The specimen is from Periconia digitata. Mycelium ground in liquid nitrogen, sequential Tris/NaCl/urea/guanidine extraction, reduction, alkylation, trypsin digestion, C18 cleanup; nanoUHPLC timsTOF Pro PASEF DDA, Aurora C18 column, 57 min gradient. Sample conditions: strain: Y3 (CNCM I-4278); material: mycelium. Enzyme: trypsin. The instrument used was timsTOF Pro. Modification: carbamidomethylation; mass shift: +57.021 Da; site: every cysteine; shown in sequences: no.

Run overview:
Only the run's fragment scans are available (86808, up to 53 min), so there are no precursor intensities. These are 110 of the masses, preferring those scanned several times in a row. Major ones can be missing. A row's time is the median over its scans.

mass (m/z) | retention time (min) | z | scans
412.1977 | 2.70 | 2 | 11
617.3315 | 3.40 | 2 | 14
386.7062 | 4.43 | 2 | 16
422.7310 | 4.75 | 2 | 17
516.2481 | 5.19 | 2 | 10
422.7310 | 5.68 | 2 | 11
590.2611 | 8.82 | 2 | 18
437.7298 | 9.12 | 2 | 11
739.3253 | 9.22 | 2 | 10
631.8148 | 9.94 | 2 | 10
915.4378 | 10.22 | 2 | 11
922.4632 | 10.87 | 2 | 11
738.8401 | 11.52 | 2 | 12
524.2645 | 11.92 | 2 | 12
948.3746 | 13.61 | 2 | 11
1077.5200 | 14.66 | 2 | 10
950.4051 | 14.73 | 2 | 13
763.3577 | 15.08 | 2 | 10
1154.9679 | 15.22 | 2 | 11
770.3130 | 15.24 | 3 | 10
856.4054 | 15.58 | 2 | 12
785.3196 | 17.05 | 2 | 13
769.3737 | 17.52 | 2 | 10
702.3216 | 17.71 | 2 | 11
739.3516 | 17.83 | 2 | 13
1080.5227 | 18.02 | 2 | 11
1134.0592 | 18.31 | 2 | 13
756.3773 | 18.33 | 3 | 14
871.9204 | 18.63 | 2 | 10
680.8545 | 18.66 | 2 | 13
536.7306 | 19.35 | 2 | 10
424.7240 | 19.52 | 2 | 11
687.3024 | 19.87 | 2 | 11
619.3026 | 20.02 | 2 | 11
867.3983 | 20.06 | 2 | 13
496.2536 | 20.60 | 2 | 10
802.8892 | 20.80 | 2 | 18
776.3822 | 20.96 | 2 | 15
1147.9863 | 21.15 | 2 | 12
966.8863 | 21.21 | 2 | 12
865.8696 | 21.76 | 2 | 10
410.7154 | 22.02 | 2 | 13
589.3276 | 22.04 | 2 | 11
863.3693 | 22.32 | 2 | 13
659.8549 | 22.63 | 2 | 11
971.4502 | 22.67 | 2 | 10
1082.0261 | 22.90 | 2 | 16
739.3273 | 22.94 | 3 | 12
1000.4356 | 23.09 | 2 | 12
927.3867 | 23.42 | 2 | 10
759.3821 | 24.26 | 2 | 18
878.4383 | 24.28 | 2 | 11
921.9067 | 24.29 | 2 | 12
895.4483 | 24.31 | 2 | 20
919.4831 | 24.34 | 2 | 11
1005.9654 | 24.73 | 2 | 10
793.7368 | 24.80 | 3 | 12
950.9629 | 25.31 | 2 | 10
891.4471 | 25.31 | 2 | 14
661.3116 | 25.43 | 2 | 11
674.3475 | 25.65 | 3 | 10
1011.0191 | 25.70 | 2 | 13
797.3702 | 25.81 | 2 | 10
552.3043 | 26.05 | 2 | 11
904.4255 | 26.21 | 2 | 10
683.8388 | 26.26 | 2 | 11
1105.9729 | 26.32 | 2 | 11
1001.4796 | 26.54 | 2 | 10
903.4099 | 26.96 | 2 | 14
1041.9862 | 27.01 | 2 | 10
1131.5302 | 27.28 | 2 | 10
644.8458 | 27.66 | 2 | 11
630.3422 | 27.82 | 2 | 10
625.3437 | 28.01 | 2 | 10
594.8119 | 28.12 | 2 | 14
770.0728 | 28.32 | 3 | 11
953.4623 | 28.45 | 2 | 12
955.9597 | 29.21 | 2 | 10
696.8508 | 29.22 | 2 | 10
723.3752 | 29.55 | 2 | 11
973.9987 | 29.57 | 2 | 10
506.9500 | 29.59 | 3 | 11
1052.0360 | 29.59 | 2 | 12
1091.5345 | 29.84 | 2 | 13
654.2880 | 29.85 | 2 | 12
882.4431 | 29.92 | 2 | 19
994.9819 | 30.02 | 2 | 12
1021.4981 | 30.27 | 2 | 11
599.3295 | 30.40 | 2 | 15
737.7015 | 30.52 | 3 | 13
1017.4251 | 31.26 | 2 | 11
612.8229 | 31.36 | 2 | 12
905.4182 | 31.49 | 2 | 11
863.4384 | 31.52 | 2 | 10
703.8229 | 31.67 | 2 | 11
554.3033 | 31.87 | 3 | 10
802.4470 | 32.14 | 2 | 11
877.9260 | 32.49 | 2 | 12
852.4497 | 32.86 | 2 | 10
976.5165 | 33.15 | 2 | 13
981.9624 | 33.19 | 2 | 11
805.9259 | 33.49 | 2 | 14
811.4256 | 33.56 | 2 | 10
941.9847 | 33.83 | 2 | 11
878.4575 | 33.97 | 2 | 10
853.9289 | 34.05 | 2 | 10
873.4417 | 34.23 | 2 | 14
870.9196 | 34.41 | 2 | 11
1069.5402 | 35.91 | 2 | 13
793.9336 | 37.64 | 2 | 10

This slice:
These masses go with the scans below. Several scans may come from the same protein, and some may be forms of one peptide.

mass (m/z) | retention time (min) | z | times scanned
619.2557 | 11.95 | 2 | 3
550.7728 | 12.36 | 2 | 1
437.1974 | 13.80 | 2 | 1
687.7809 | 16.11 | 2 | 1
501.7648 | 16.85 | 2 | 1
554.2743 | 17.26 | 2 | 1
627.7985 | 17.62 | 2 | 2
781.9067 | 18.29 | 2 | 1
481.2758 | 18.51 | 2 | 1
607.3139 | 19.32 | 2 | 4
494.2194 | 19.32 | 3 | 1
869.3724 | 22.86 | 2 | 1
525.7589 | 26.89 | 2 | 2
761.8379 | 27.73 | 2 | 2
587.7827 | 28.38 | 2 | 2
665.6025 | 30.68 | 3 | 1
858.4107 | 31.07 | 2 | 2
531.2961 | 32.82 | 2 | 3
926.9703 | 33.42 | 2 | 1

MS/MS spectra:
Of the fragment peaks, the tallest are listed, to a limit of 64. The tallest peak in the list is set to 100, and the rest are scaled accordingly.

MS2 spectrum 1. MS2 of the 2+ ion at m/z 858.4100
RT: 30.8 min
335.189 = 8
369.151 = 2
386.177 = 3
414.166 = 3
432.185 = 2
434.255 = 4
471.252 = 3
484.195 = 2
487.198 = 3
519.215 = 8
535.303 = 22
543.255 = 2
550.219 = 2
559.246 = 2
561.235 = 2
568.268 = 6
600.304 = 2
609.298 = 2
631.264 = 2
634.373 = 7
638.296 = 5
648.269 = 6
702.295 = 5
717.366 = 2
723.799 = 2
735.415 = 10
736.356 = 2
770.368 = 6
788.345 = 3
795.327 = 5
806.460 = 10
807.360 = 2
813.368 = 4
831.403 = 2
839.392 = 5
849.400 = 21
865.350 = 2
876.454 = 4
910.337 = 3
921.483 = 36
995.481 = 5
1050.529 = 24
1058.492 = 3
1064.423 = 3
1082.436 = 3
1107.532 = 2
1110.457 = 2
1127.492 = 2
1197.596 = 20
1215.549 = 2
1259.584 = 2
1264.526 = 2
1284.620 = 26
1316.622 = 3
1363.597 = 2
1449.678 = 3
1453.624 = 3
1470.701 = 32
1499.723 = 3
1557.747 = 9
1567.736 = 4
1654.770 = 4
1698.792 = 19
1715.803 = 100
Top candidate: ASSWSFEDATVTVSTK
Chance of being right: 99%
Other possibilities: none in contention
Identified fragments: 1715.803 precursor, 921.483 y9, 1470.701 y13, 1284.620 y12, 1050.529 y10, 535.303 y5, 849.400 precursor-H2O^2, 1197.596 y11, 735.415 y7, 806.460 y8, 1557.747 y14, 335.189 y3, 519.215 b5, 634.373 y6, 648.269 b6-H2O, 770.368 y14-H2O^2, 795.327 b7, 434.255 y4, 910.337 b8, 1064.423 b10-H2O, 1082.436 b10, 432.185 b4, 1363.597 b13-H2O, 1264.526 b12-H2O

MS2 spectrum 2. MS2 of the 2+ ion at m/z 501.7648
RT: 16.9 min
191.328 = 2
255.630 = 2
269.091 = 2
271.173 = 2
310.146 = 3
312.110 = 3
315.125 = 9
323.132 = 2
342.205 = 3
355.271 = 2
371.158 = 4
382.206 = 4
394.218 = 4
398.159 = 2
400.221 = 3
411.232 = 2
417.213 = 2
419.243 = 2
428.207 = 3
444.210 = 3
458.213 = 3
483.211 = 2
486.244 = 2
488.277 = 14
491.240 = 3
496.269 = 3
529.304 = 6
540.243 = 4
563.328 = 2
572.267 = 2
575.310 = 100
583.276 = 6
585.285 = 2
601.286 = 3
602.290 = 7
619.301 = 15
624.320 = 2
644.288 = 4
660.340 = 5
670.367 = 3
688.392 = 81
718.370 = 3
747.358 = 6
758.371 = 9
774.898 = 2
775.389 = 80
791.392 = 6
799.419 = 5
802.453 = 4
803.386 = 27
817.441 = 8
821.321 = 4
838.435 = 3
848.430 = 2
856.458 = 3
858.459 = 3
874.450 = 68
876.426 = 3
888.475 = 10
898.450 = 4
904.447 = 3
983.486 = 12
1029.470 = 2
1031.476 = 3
Top candidate: GAGEISEALR
Chance of being right: 99%
Other possibilities: none in contention
Identified fragments: 575.310 y5, 688.392 y6, 874.450 y8, 488.277 y4, 315.125 b4, 817.441 y7, 799.419 y7-H2O, 644.288 b7, 428.207 b5, 400.221 y7-H2O^2, 856.458 y8-H2O, 342.205 y3-NH3, 271.173 y2-NH3

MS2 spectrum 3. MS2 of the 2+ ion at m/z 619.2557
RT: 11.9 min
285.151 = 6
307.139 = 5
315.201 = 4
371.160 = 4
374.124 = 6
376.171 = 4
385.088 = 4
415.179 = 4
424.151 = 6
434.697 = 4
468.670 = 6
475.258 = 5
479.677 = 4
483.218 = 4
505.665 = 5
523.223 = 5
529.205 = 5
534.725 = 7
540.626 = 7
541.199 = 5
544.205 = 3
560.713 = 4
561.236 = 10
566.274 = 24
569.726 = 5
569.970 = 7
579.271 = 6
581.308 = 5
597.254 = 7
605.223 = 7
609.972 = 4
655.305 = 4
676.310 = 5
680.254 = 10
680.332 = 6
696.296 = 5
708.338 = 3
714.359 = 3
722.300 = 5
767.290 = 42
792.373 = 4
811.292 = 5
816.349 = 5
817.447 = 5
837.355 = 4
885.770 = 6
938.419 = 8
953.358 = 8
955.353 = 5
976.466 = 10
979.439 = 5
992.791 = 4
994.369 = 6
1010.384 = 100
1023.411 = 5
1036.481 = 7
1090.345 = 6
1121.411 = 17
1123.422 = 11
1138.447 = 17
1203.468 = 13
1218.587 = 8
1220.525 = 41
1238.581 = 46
Top candidate: VQGWSEDECK
Chance of being right: 99%
Other possibilities: none in contention
Identified fragments: 1010.384 y8, 767.290 y6, 1138.447 y9, 1121.411 y9-NH3, 680.254 y5, 953.358 y7, 285.151 b3, 468.670 y7-NH3^2, 569.726 y9^2, 307.139 y2, 560.713 y9-H2O^2

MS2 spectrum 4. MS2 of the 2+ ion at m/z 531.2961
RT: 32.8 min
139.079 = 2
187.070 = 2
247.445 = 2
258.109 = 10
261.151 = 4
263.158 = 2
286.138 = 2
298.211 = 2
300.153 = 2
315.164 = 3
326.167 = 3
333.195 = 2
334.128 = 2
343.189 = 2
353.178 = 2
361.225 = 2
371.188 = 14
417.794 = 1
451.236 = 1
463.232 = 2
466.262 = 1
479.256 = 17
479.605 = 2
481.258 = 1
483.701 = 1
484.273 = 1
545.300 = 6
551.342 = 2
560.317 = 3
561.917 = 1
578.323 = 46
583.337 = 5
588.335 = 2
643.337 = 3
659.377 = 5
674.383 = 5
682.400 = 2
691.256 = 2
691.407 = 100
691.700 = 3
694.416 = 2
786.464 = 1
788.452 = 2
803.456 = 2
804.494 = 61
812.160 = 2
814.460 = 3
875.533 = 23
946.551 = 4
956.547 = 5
Top candidate: DAALLVFANK
Chance of being right: 99%
Other possibilities: none in contention
Identified fragments: 691.407 y6, 804.494 y7, 578.323 y5, 875.533 y8, 479.256 y4, 371.188 b4, 258.109 b3, 674.383 y6-NH3, 583.337 b6, 261.151 y2, 946.551 y9, 315.164 y3-NH3, 353.178 b4-H2O, 298.211 internal-ALL, 187.070 b2, 466.262 b5-H2O, 484.273 b5

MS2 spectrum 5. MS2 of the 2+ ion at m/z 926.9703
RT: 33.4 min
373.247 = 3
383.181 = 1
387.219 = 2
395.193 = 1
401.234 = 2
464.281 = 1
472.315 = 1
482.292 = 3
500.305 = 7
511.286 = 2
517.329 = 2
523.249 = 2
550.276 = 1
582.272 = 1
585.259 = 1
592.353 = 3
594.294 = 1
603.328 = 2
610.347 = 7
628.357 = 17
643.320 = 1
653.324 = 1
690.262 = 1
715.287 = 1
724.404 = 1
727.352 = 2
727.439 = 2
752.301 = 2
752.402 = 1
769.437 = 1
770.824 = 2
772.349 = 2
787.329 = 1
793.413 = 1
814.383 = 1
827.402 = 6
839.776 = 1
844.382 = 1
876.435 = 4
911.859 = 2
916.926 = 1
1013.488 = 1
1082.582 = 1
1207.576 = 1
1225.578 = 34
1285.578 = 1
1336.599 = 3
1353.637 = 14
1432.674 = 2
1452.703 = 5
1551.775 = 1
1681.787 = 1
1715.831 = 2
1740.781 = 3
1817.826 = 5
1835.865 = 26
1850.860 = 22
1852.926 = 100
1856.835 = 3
Top candidate: LSTVVQPDQLETFYGR
Chance of being right: 90%
Other possibilities: none in contention
Identified fragments: 1852.926 precursor, 1225.578 y10, 628.357 b6, 1353.637 y11, 500.305 b5, 610.347 b6-H2O, 1452.703 y12, 482.292 b5-H2O, 1336.599 y11-NH3, 401.234 b4, 772.349 y6, 387.219 internal-STVV, 643.320 y5, 1207.576 y10-H2O, 1013.488 y8, 1551.775 y13

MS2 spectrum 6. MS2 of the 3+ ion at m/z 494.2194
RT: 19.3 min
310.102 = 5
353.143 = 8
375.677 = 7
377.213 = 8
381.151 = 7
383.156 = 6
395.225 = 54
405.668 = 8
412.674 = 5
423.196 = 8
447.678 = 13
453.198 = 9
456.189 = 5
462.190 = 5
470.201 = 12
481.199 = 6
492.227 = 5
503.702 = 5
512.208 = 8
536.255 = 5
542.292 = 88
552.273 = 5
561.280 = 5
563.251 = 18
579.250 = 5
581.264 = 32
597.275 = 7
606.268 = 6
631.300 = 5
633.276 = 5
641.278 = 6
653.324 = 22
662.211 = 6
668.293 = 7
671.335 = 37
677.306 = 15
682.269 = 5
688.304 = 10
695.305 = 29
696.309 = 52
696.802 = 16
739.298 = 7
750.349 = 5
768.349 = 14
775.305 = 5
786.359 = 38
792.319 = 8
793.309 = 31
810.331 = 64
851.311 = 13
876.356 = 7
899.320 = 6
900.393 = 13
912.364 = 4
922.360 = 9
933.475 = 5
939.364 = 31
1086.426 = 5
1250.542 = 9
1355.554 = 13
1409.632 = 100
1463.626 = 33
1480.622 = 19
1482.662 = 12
Top candidate: AGDHLSNDEFFTK
Chance of being right: 99%
Other possibilities: none in contention
Identified fragments: 1409.632 y12, 542.292 y4, 810.331 b8, 395.225 y3, 696.309 y12-H2O^2, 786.359 y6, 671.335 y5, 581.264 b6, 939.364 b9, 793.309 b8-NH3, 695.305 b7, 653.324 y5-H2O, 563.251 b6-H2O, 696.802 y12-NH3^2, 768.349 y6-H2O, 900.393 y7, 792.319 b8-H2O, 377.213 y3-H2O, 423.196 internal-GDHL, 405.668 b8^2, 668.293 y11-NH3^2, 381.151 b4

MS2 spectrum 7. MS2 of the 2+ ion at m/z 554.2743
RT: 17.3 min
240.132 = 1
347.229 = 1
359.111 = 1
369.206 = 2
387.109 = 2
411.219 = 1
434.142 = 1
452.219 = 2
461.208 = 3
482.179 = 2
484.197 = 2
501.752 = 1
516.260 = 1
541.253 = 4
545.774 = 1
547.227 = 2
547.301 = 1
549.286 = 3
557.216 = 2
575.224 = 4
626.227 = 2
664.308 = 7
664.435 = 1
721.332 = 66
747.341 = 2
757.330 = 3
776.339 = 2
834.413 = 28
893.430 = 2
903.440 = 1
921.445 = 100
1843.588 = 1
Top candidate: SVSLGDSDSLK
Chance of being right: 99%
Other possibilities: none in contention
Identified fragments: 921.445 y9, 721.332 y7, 834.413 y8, 664.308 y6, 541.253 b6-H2O, 549.286 y5, 369.206 b4-H2O, 452.219 y9-H2O^2, 903.440 y9-H2O, 347.229 y3, 501.752 y10-H2O^2

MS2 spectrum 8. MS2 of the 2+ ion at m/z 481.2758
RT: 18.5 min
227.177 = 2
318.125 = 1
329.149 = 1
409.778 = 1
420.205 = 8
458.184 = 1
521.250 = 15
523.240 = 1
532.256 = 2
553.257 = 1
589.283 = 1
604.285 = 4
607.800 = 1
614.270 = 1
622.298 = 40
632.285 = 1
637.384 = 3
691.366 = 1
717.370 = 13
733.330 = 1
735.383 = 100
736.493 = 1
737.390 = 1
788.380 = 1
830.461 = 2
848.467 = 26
Top candidate: LLLTTTDGK
Chance of being right: 99%
Other possibilities: none in contention
Identified fragments: 735.383 y7, 622.298 y6, 848.467 y8, 521.250 y5, 717.370 y7-H2O, 420.205 y4, 604.285 y6-H2O, 830.461 y8-H2O, 227.177 b2, 318.125 internal-TTD

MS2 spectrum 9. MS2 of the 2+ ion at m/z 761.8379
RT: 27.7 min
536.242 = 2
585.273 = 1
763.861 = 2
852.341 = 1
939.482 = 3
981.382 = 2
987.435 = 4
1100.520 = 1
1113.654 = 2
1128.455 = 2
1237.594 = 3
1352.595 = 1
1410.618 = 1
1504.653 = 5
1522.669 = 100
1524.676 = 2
Top candidate: (+42.01)-AGDHLSNDEFFTK
Chance of being right: 90%
Other possibilities: none in contention
Identified fragments: 1522.669 precursor, 987.435 y8, 981.382 b9, 536.242 b5, 1128.455 b10, 1352.595 y11, 852.341 b8, 1100.520 y9

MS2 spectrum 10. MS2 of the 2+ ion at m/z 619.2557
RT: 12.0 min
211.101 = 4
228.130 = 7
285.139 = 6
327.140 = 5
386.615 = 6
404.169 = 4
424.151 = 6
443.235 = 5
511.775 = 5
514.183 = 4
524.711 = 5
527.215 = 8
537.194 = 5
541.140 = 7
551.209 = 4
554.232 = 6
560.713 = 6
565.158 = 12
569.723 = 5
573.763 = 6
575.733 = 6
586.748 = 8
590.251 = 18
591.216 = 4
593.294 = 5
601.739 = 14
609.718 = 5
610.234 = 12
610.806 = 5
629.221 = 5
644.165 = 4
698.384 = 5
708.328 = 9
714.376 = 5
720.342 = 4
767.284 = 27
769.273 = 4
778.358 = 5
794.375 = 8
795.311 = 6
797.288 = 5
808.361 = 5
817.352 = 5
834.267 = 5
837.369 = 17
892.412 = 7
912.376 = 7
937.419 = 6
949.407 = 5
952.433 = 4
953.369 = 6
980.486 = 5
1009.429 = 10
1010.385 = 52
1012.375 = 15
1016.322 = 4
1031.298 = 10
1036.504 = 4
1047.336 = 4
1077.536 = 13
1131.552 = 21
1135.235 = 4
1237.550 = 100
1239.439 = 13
Same precursor as scan 3 and at about the same time. Recurring here: that scan's y6, y7, y8 and y9^2.
Top candidate: VQGWSEDECK
Chance of being right: 99%
Other possibilities: none in contention
Identified fragments: 1010.385 y8, 767.284 y6, 228.130 b2, 560.713 y9-H2O^2, 953.369 y7, 569.723 y9^2, 551.209 y4

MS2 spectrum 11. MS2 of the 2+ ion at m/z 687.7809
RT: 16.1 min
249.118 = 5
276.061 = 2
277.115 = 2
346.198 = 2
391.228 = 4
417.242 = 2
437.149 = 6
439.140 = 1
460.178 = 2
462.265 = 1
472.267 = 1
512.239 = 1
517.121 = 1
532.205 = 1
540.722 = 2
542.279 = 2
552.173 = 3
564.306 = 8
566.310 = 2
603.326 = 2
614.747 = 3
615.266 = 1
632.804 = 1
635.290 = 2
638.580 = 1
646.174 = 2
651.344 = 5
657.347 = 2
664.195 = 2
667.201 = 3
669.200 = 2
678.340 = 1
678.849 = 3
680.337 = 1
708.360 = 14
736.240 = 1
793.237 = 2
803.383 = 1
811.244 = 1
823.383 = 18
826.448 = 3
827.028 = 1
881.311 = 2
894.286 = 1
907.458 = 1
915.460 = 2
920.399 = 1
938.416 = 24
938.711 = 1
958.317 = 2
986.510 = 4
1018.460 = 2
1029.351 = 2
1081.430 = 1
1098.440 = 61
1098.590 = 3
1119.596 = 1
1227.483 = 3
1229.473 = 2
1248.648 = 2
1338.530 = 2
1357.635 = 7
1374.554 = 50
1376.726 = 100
Top candidate: FECDDGSFAQAK
Chance of being right: 99%
Other possibilities: none in contention
Identified fragments: 1098.440 y10, 1374.554 precursor, 938.416 y9, 823.383 y8, 708.360 y7, 564.306 y5, 437.149 b3, 249.118 a2, 651.344 y6, 1227.483 y11, 667.201 b5, 552.173 b4, 1029.351 b9, 958.317 b8, 417.242 y4, 540.722 y10-H2O^2, 277.115 b2, 793.237 b7-H2O, 1081.430 y10-NH3, 920.399 y9-H2O, 811.244 b7

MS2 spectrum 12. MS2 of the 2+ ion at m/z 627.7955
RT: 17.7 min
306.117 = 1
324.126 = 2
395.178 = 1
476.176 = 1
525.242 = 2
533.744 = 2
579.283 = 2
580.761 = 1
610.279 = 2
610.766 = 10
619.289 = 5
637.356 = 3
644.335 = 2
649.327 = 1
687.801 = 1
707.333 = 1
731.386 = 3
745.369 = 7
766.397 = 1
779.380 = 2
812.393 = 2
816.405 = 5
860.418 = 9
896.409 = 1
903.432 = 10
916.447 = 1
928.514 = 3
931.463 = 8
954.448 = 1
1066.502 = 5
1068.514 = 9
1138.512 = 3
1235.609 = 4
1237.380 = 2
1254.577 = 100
Top candidate: DAHAELWEGAR
Chance of being right: 80%
Other possibilities: none in contention
Identified fragments: 1254.577 precursor, 860.418 y7, 1068.514 y9, 931.463 y8, 619.289 precursor-NH3^2, 731.386 y6, 324.126 b3, 306.117 b3-H2O

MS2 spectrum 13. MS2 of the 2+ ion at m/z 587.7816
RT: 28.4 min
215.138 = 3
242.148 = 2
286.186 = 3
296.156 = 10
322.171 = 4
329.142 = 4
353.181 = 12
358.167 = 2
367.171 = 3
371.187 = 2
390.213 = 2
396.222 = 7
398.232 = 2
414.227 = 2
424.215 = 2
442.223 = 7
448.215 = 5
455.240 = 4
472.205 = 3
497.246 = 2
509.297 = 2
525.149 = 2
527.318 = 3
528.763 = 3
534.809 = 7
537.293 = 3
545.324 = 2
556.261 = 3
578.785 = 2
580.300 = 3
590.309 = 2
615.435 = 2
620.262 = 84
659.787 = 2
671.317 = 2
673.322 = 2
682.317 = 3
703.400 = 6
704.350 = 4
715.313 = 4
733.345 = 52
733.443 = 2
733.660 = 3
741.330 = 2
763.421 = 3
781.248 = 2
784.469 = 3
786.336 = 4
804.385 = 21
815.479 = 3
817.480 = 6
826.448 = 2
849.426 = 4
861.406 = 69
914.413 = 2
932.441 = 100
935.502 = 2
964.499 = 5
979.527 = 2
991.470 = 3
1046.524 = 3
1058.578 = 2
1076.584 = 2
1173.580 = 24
Top candidate: ELAGAIGDWDK
Chance of being right: 99%
Other possibilities: none in contention
Identified fragments: 932.441 y9, 620.262 y5, 861.406 y8, 733.345 y6, 804.385 y7, 353.181 b4-H2O, 296.156 b3-H2O, 442.223 b5, 448.215 y3, 215.138 a2, 367.171 y6^2, 537.293 b6-H2O, 578.785 precursor-H2O^2, 914.413 y9-H2O, 358.167 y6-H2O^2, 242.148 internal-LAG, 424.215 b5-H2O, 371.187 b4

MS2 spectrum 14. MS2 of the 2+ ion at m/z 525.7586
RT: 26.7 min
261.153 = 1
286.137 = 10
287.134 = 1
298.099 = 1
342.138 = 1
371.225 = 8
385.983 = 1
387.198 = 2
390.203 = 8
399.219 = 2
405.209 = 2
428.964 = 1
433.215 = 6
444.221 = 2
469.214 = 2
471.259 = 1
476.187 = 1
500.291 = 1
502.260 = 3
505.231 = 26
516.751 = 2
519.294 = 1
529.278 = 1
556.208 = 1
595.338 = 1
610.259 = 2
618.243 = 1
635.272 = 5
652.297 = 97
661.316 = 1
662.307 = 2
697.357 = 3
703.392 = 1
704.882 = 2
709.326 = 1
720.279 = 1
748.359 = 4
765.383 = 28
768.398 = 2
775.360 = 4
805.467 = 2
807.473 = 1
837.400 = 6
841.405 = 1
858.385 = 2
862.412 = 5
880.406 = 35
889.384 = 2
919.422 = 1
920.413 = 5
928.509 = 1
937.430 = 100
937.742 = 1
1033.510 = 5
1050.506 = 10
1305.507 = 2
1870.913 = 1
Top candidate: LGDLFDTNR
Chance of being right: 99%
Other possibilities: none in contention
Identified fragments: 937.430 y8, 652.297 y5, 880.406 y7, 765.383 y6, 505.231 y4, 286.137 b3, 1050.506 precursor, 371.225 a4, 390.203 y3, 920.413 y8-NH3, 635.272 y5-NH3, 748.359 y6-NH3, 516.751 precursor-H2O^2, 469.214 y8^2, 858.385 b8-H2O, 399.219 b4, 919.422 y8-H2O, 661.316 b6

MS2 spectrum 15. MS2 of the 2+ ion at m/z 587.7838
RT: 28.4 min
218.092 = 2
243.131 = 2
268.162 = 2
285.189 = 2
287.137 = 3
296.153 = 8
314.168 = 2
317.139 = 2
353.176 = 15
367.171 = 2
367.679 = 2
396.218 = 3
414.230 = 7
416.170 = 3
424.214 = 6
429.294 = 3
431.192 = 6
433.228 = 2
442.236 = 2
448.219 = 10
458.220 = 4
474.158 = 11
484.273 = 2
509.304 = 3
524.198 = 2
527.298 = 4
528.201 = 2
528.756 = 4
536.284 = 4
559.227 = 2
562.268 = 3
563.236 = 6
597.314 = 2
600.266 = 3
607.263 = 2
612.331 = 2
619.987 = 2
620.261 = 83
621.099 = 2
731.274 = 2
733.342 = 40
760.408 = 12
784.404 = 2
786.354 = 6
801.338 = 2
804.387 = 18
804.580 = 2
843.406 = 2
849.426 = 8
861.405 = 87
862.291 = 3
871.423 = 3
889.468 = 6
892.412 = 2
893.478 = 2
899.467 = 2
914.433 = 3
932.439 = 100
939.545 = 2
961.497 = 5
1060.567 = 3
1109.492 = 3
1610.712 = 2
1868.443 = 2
The same precursor as scan 13 and at about the same time. Shared peaks include that scan's y3, y5, y6, y6^2, y7, y8 and y9.
Top candidate: ELAGAIGDWDK
Chance of being right: 99%
Other possibilities: none in contention
Identified fragments: 932.439 y9, 861.405 y8, 620.261 y5, 733.342 y6, 804.387 y7, 353.176 b4-H2O, 474.158 internal-GDWD, 448.219 y3, 296.153 b3-H2O, 424.214 b5-H2O, 563.236 y4, 431.192 y3-NH3, 458.220 y9-NH3^2, 914.433 y9-H2O, 612.331 b7, 243.131 b2, 314.168 b3, 367.171 y6^2, 843.406 y8-H2O

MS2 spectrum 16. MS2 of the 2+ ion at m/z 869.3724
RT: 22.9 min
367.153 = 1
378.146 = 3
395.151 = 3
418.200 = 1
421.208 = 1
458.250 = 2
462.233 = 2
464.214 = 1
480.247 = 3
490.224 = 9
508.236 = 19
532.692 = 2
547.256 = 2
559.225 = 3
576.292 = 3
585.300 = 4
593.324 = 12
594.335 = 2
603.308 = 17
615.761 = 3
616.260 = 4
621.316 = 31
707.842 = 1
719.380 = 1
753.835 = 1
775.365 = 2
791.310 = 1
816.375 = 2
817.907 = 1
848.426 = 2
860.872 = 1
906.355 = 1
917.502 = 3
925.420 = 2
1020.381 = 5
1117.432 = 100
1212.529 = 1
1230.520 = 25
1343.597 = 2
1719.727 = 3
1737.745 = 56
Top candidate: SGSYLLPNDDEEQDR
Chance of being right: 99%
Other possibilities: none in contention
Identified fragments: 1117.432 y9, 1737.745 precursor, 621.316 b6, 1230.520 y10, 508.236 b5, 603.308 b6-H2O, 593.324 a6, 490.224 b5-H2O, 1020.381 y8, 615.761 y10^2, 395.151 b4, 559.225 y9^2, 1343.597 y11, 860.872 precursor-NH3^2, 418.200 y3, 421.208 internal-GSYL, 753.835 y12^2, 791.310 y6

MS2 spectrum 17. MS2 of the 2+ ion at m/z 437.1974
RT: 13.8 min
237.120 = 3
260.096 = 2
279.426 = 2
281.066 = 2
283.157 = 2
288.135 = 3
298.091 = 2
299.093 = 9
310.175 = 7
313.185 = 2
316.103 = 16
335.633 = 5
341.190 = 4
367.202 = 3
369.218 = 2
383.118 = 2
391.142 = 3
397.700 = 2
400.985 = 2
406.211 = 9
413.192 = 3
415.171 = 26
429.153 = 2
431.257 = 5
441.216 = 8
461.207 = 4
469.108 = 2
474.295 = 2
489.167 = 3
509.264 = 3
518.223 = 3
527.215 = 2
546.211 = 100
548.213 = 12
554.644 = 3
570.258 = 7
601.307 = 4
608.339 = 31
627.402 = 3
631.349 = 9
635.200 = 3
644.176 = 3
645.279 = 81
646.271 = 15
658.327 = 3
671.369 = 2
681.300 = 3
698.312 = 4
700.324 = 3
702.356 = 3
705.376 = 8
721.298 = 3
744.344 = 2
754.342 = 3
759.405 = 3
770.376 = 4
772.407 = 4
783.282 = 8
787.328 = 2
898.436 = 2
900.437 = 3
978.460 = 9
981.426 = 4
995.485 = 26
Top candidate: no reliable match

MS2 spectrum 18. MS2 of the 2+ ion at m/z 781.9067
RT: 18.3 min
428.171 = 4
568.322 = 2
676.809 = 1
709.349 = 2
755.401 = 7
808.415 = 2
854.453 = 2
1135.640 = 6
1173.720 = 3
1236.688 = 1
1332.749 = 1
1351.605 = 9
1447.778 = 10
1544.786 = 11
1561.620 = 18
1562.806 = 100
Top candidate: DPNTPLAVPEKPER
Chance of being right: 90%
Other possibilities: none in contention
Identified fragments: 1562.806 precursor, 1447.778 y13, 755.401 y6, 1135.640 y10, 428.171 b4, 808.415 b8, 709.349 b7, 568.322 y10^2, 1236.688 y11

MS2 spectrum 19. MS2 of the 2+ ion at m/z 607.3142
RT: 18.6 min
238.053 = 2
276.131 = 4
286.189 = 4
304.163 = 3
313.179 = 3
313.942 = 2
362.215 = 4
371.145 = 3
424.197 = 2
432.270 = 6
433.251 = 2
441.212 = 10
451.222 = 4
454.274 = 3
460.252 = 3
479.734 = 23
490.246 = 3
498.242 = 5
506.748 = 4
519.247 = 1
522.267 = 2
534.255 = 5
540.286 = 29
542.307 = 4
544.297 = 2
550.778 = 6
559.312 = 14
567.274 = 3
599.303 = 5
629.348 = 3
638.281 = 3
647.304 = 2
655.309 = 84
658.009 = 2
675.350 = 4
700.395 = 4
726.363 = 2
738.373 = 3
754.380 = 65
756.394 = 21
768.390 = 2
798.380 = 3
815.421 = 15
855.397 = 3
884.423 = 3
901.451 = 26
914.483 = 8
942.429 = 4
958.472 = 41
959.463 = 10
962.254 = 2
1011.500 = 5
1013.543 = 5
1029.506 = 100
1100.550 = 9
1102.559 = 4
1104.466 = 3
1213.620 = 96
Top candidate: LAAGFVDVHER
Chance of being right: 99%
Other possibilities: none in contention
Identified fragments: 1029.506 y9, 1213.620 precursor, 655.309 y5, 754.380 y6, 958.472 y8, 540.286 y4, 901.451 y7, 479.734 y8^2, 559.312 b6, 441.212 y3, 1100.550 y10, 550.778 y10^2, 1011.500 y9-H2O, 451.222 y7^2, 276.131 internal-AGF, 506.748 y9-NH3^2, 884.423 y7-NH3, 304.163 y2, 638.281 y5-NH3, 460.252 b5, 522.267 y4-H2O, 424.197 y3-NH3

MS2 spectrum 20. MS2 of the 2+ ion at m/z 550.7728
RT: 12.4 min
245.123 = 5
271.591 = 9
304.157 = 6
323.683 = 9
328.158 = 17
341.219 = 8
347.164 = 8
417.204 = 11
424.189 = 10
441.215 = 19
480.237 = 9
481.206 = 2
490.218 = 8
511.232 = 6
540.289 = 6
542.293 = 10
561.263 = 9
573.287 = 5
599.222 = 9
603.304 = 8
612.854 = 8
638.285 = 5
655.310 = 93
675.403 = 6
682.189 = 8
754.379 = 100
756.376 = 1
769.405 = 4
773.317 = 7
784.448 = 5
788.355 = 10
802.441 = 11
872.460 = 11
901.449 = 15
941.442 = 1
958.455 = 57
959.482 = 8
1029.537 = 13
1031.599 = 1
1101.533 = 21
Relative to scan 19, this peptide measures about 113.08 Da lighter. Recurring here: scan 19's y2, y3, y4, y5, y6, y7 and y8. Moved by the same mass: scan 19's b5 to 347.164 (b4 here).
Top candidate: AAGFVDVHER
Chance of being right: 99%
Other possibilities: none in contention
Identified fragments: 754.379 y6, 655.310 y5, 958.455 y8, 441.215 y3, 328.158 y5^2, 901.449 y7, 424.189 y3-NH3, 561.263 b6, 347.164 b4, 304.157 y2, 540.289 y4, 638.285 y5-NH3, 941.442 y8-NH3

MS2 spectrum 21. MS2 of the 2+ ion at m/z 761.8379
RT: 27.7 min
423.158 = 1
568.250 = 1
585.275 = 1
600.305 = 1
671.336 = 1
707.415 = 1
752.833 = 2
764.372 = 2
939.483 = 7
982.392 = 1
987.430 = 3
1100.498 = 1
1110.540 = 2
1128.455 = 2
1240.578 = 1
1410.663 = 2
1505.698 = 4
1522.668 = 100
Top candidate: (+42.01)-AGDHLSNDEFFTK
Chance of being right: 90%
Other possibilities: none in contention
Identified fragments: 987.430 y8, 752.833 precursor-H2O^2, 1128.455 b10, 671.336 y5, 423.158 b4

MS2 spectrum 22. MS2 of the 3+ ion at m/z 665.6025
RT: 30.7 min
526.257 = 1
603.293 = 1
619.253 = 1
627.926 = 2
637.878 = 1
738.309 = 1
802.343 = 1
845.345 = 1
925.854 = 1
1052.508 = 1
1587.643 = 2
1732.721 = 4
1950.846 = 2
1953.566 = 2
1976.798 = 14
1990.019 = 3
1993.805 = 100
Top candidate: no peptide assigned

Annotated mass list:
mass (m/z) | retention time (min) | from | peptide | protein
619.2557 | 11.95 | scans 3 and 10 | VQGWSEDECK | S-adenosyl-L-methionine-dependent methyltransferase (A0A9W4XRF3)
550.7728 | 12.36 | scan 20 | AAGFVDVHER | S-adenosyl-L-methionine-dependent methyltransferase (A0A9W4XRF3)
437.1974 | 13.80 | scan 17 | no label | -
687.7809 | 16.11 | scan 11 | FECDDGSFAQAK | S-adenosyl-L-methionine-dependent methyltransferase (A0A9W4XRF3)
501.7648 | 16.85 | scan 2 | GAGEISEALR | ADP-ribosylation factor-like protein 1 (A0A9W4USX1)
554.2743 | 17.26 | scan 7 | SVSLGDSDSLK | Ribophorin II C-terminal domain-containing protein (A0A9W4XKT3)
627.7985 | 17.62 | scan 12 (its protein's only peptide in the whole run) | DAHAELWEGAR (uncertain) | Xaa-Pro aminopeptidase (A0A9W4U6H3), if the peptide is right (rests on one peptide)
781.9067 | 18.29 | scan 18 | DPNTPLAVPEKPER | Ribophorin II C-terminal domain-containing protein (A0A9W4XKT3)
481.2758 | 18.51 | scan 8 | LLLTTTDGK | Ribophorin II C-terminal domain-containing protein (A0A9W4XKT3)
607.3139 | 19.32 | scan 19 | LAAGFVDVHER | S-adenosyl-L-methionine-dependent methyltransferase (A0A9W4XRF3)
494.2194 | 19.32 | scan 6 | AGDHLSNDEFFTK | Signal recognition particle subunit SRP14 (A0A9W4UHT8)
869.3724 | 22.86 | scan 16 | SGSYLLPNDDEEQDR | S-adenosyl-L-methionine-dependent methyltransferase (A0A9W4XRF3)
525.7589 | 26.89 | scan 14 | LGDLFDTNR | Signal recognition particle subunit SRP14 (A0A9W4UHT8)
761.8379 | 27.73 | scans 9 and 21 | (+42.01)-AGDHLSNDEFFTK | Signal recognition particle subunit SRP14 (A0A9W4UHT8)
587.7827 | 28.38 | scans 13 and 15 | ELAGAIGDWDK | S-adenosyl-L-methionine-dependent methyltransferase (A0A9W4XRF3)
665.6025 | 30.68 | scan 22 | no label | -
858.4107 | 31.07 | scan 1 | ASSWSFEDATVTVSTK | Ribophorin II C-terminal domain-containing protein (A0A9W4XKT3)
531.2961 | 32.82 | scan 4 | DAALLVFANK | ADP-ribosylation factor-like protein 1 (A0A9W4USX1)
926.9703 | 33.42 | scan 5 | LSTVVQPDQLETFYGR | Signal recognition particle subunit SRP14 (A0A9W4UHT8)

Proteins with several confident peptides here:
- Scans 1, 7, 8 and 18: 4 peptides of Ribophorin II C-terminal domain-containing protein (PDIGIT_LOCUS8698, A0A9W4XKT3). These scans cover residues 22-37, 56-75 and 152-165 of its 284 residues.
- Scans 2 and 4: 2 peptides of ADP-ribosylation factor-like protein 1 (PDIGIT_LOCUS13313, A0A9W4USX1). These scans cover residues 105-114 and 122-131 of its 165 residues.
- Scans 3, 10, 11, 13, 15, 16, 19 and 20: 6 peptides of S-adenosyl-L-methionine-dependent methyltransferase (PDIGIT_LOCUS3039, A0A9W4XRF3). These scans cover residues 95-109, 202-212, 236-247, 278-288 and 329-338 of its 372 residues.
- Scans 5, 6, 9, 14 and 21: 3 peptides of Signal recognition particle subunit SRP14 (PDIGIT_LOCUS8042, A0A9W4UHT8). These scans cover residues 2-23 and 92-107 of its 144 residues.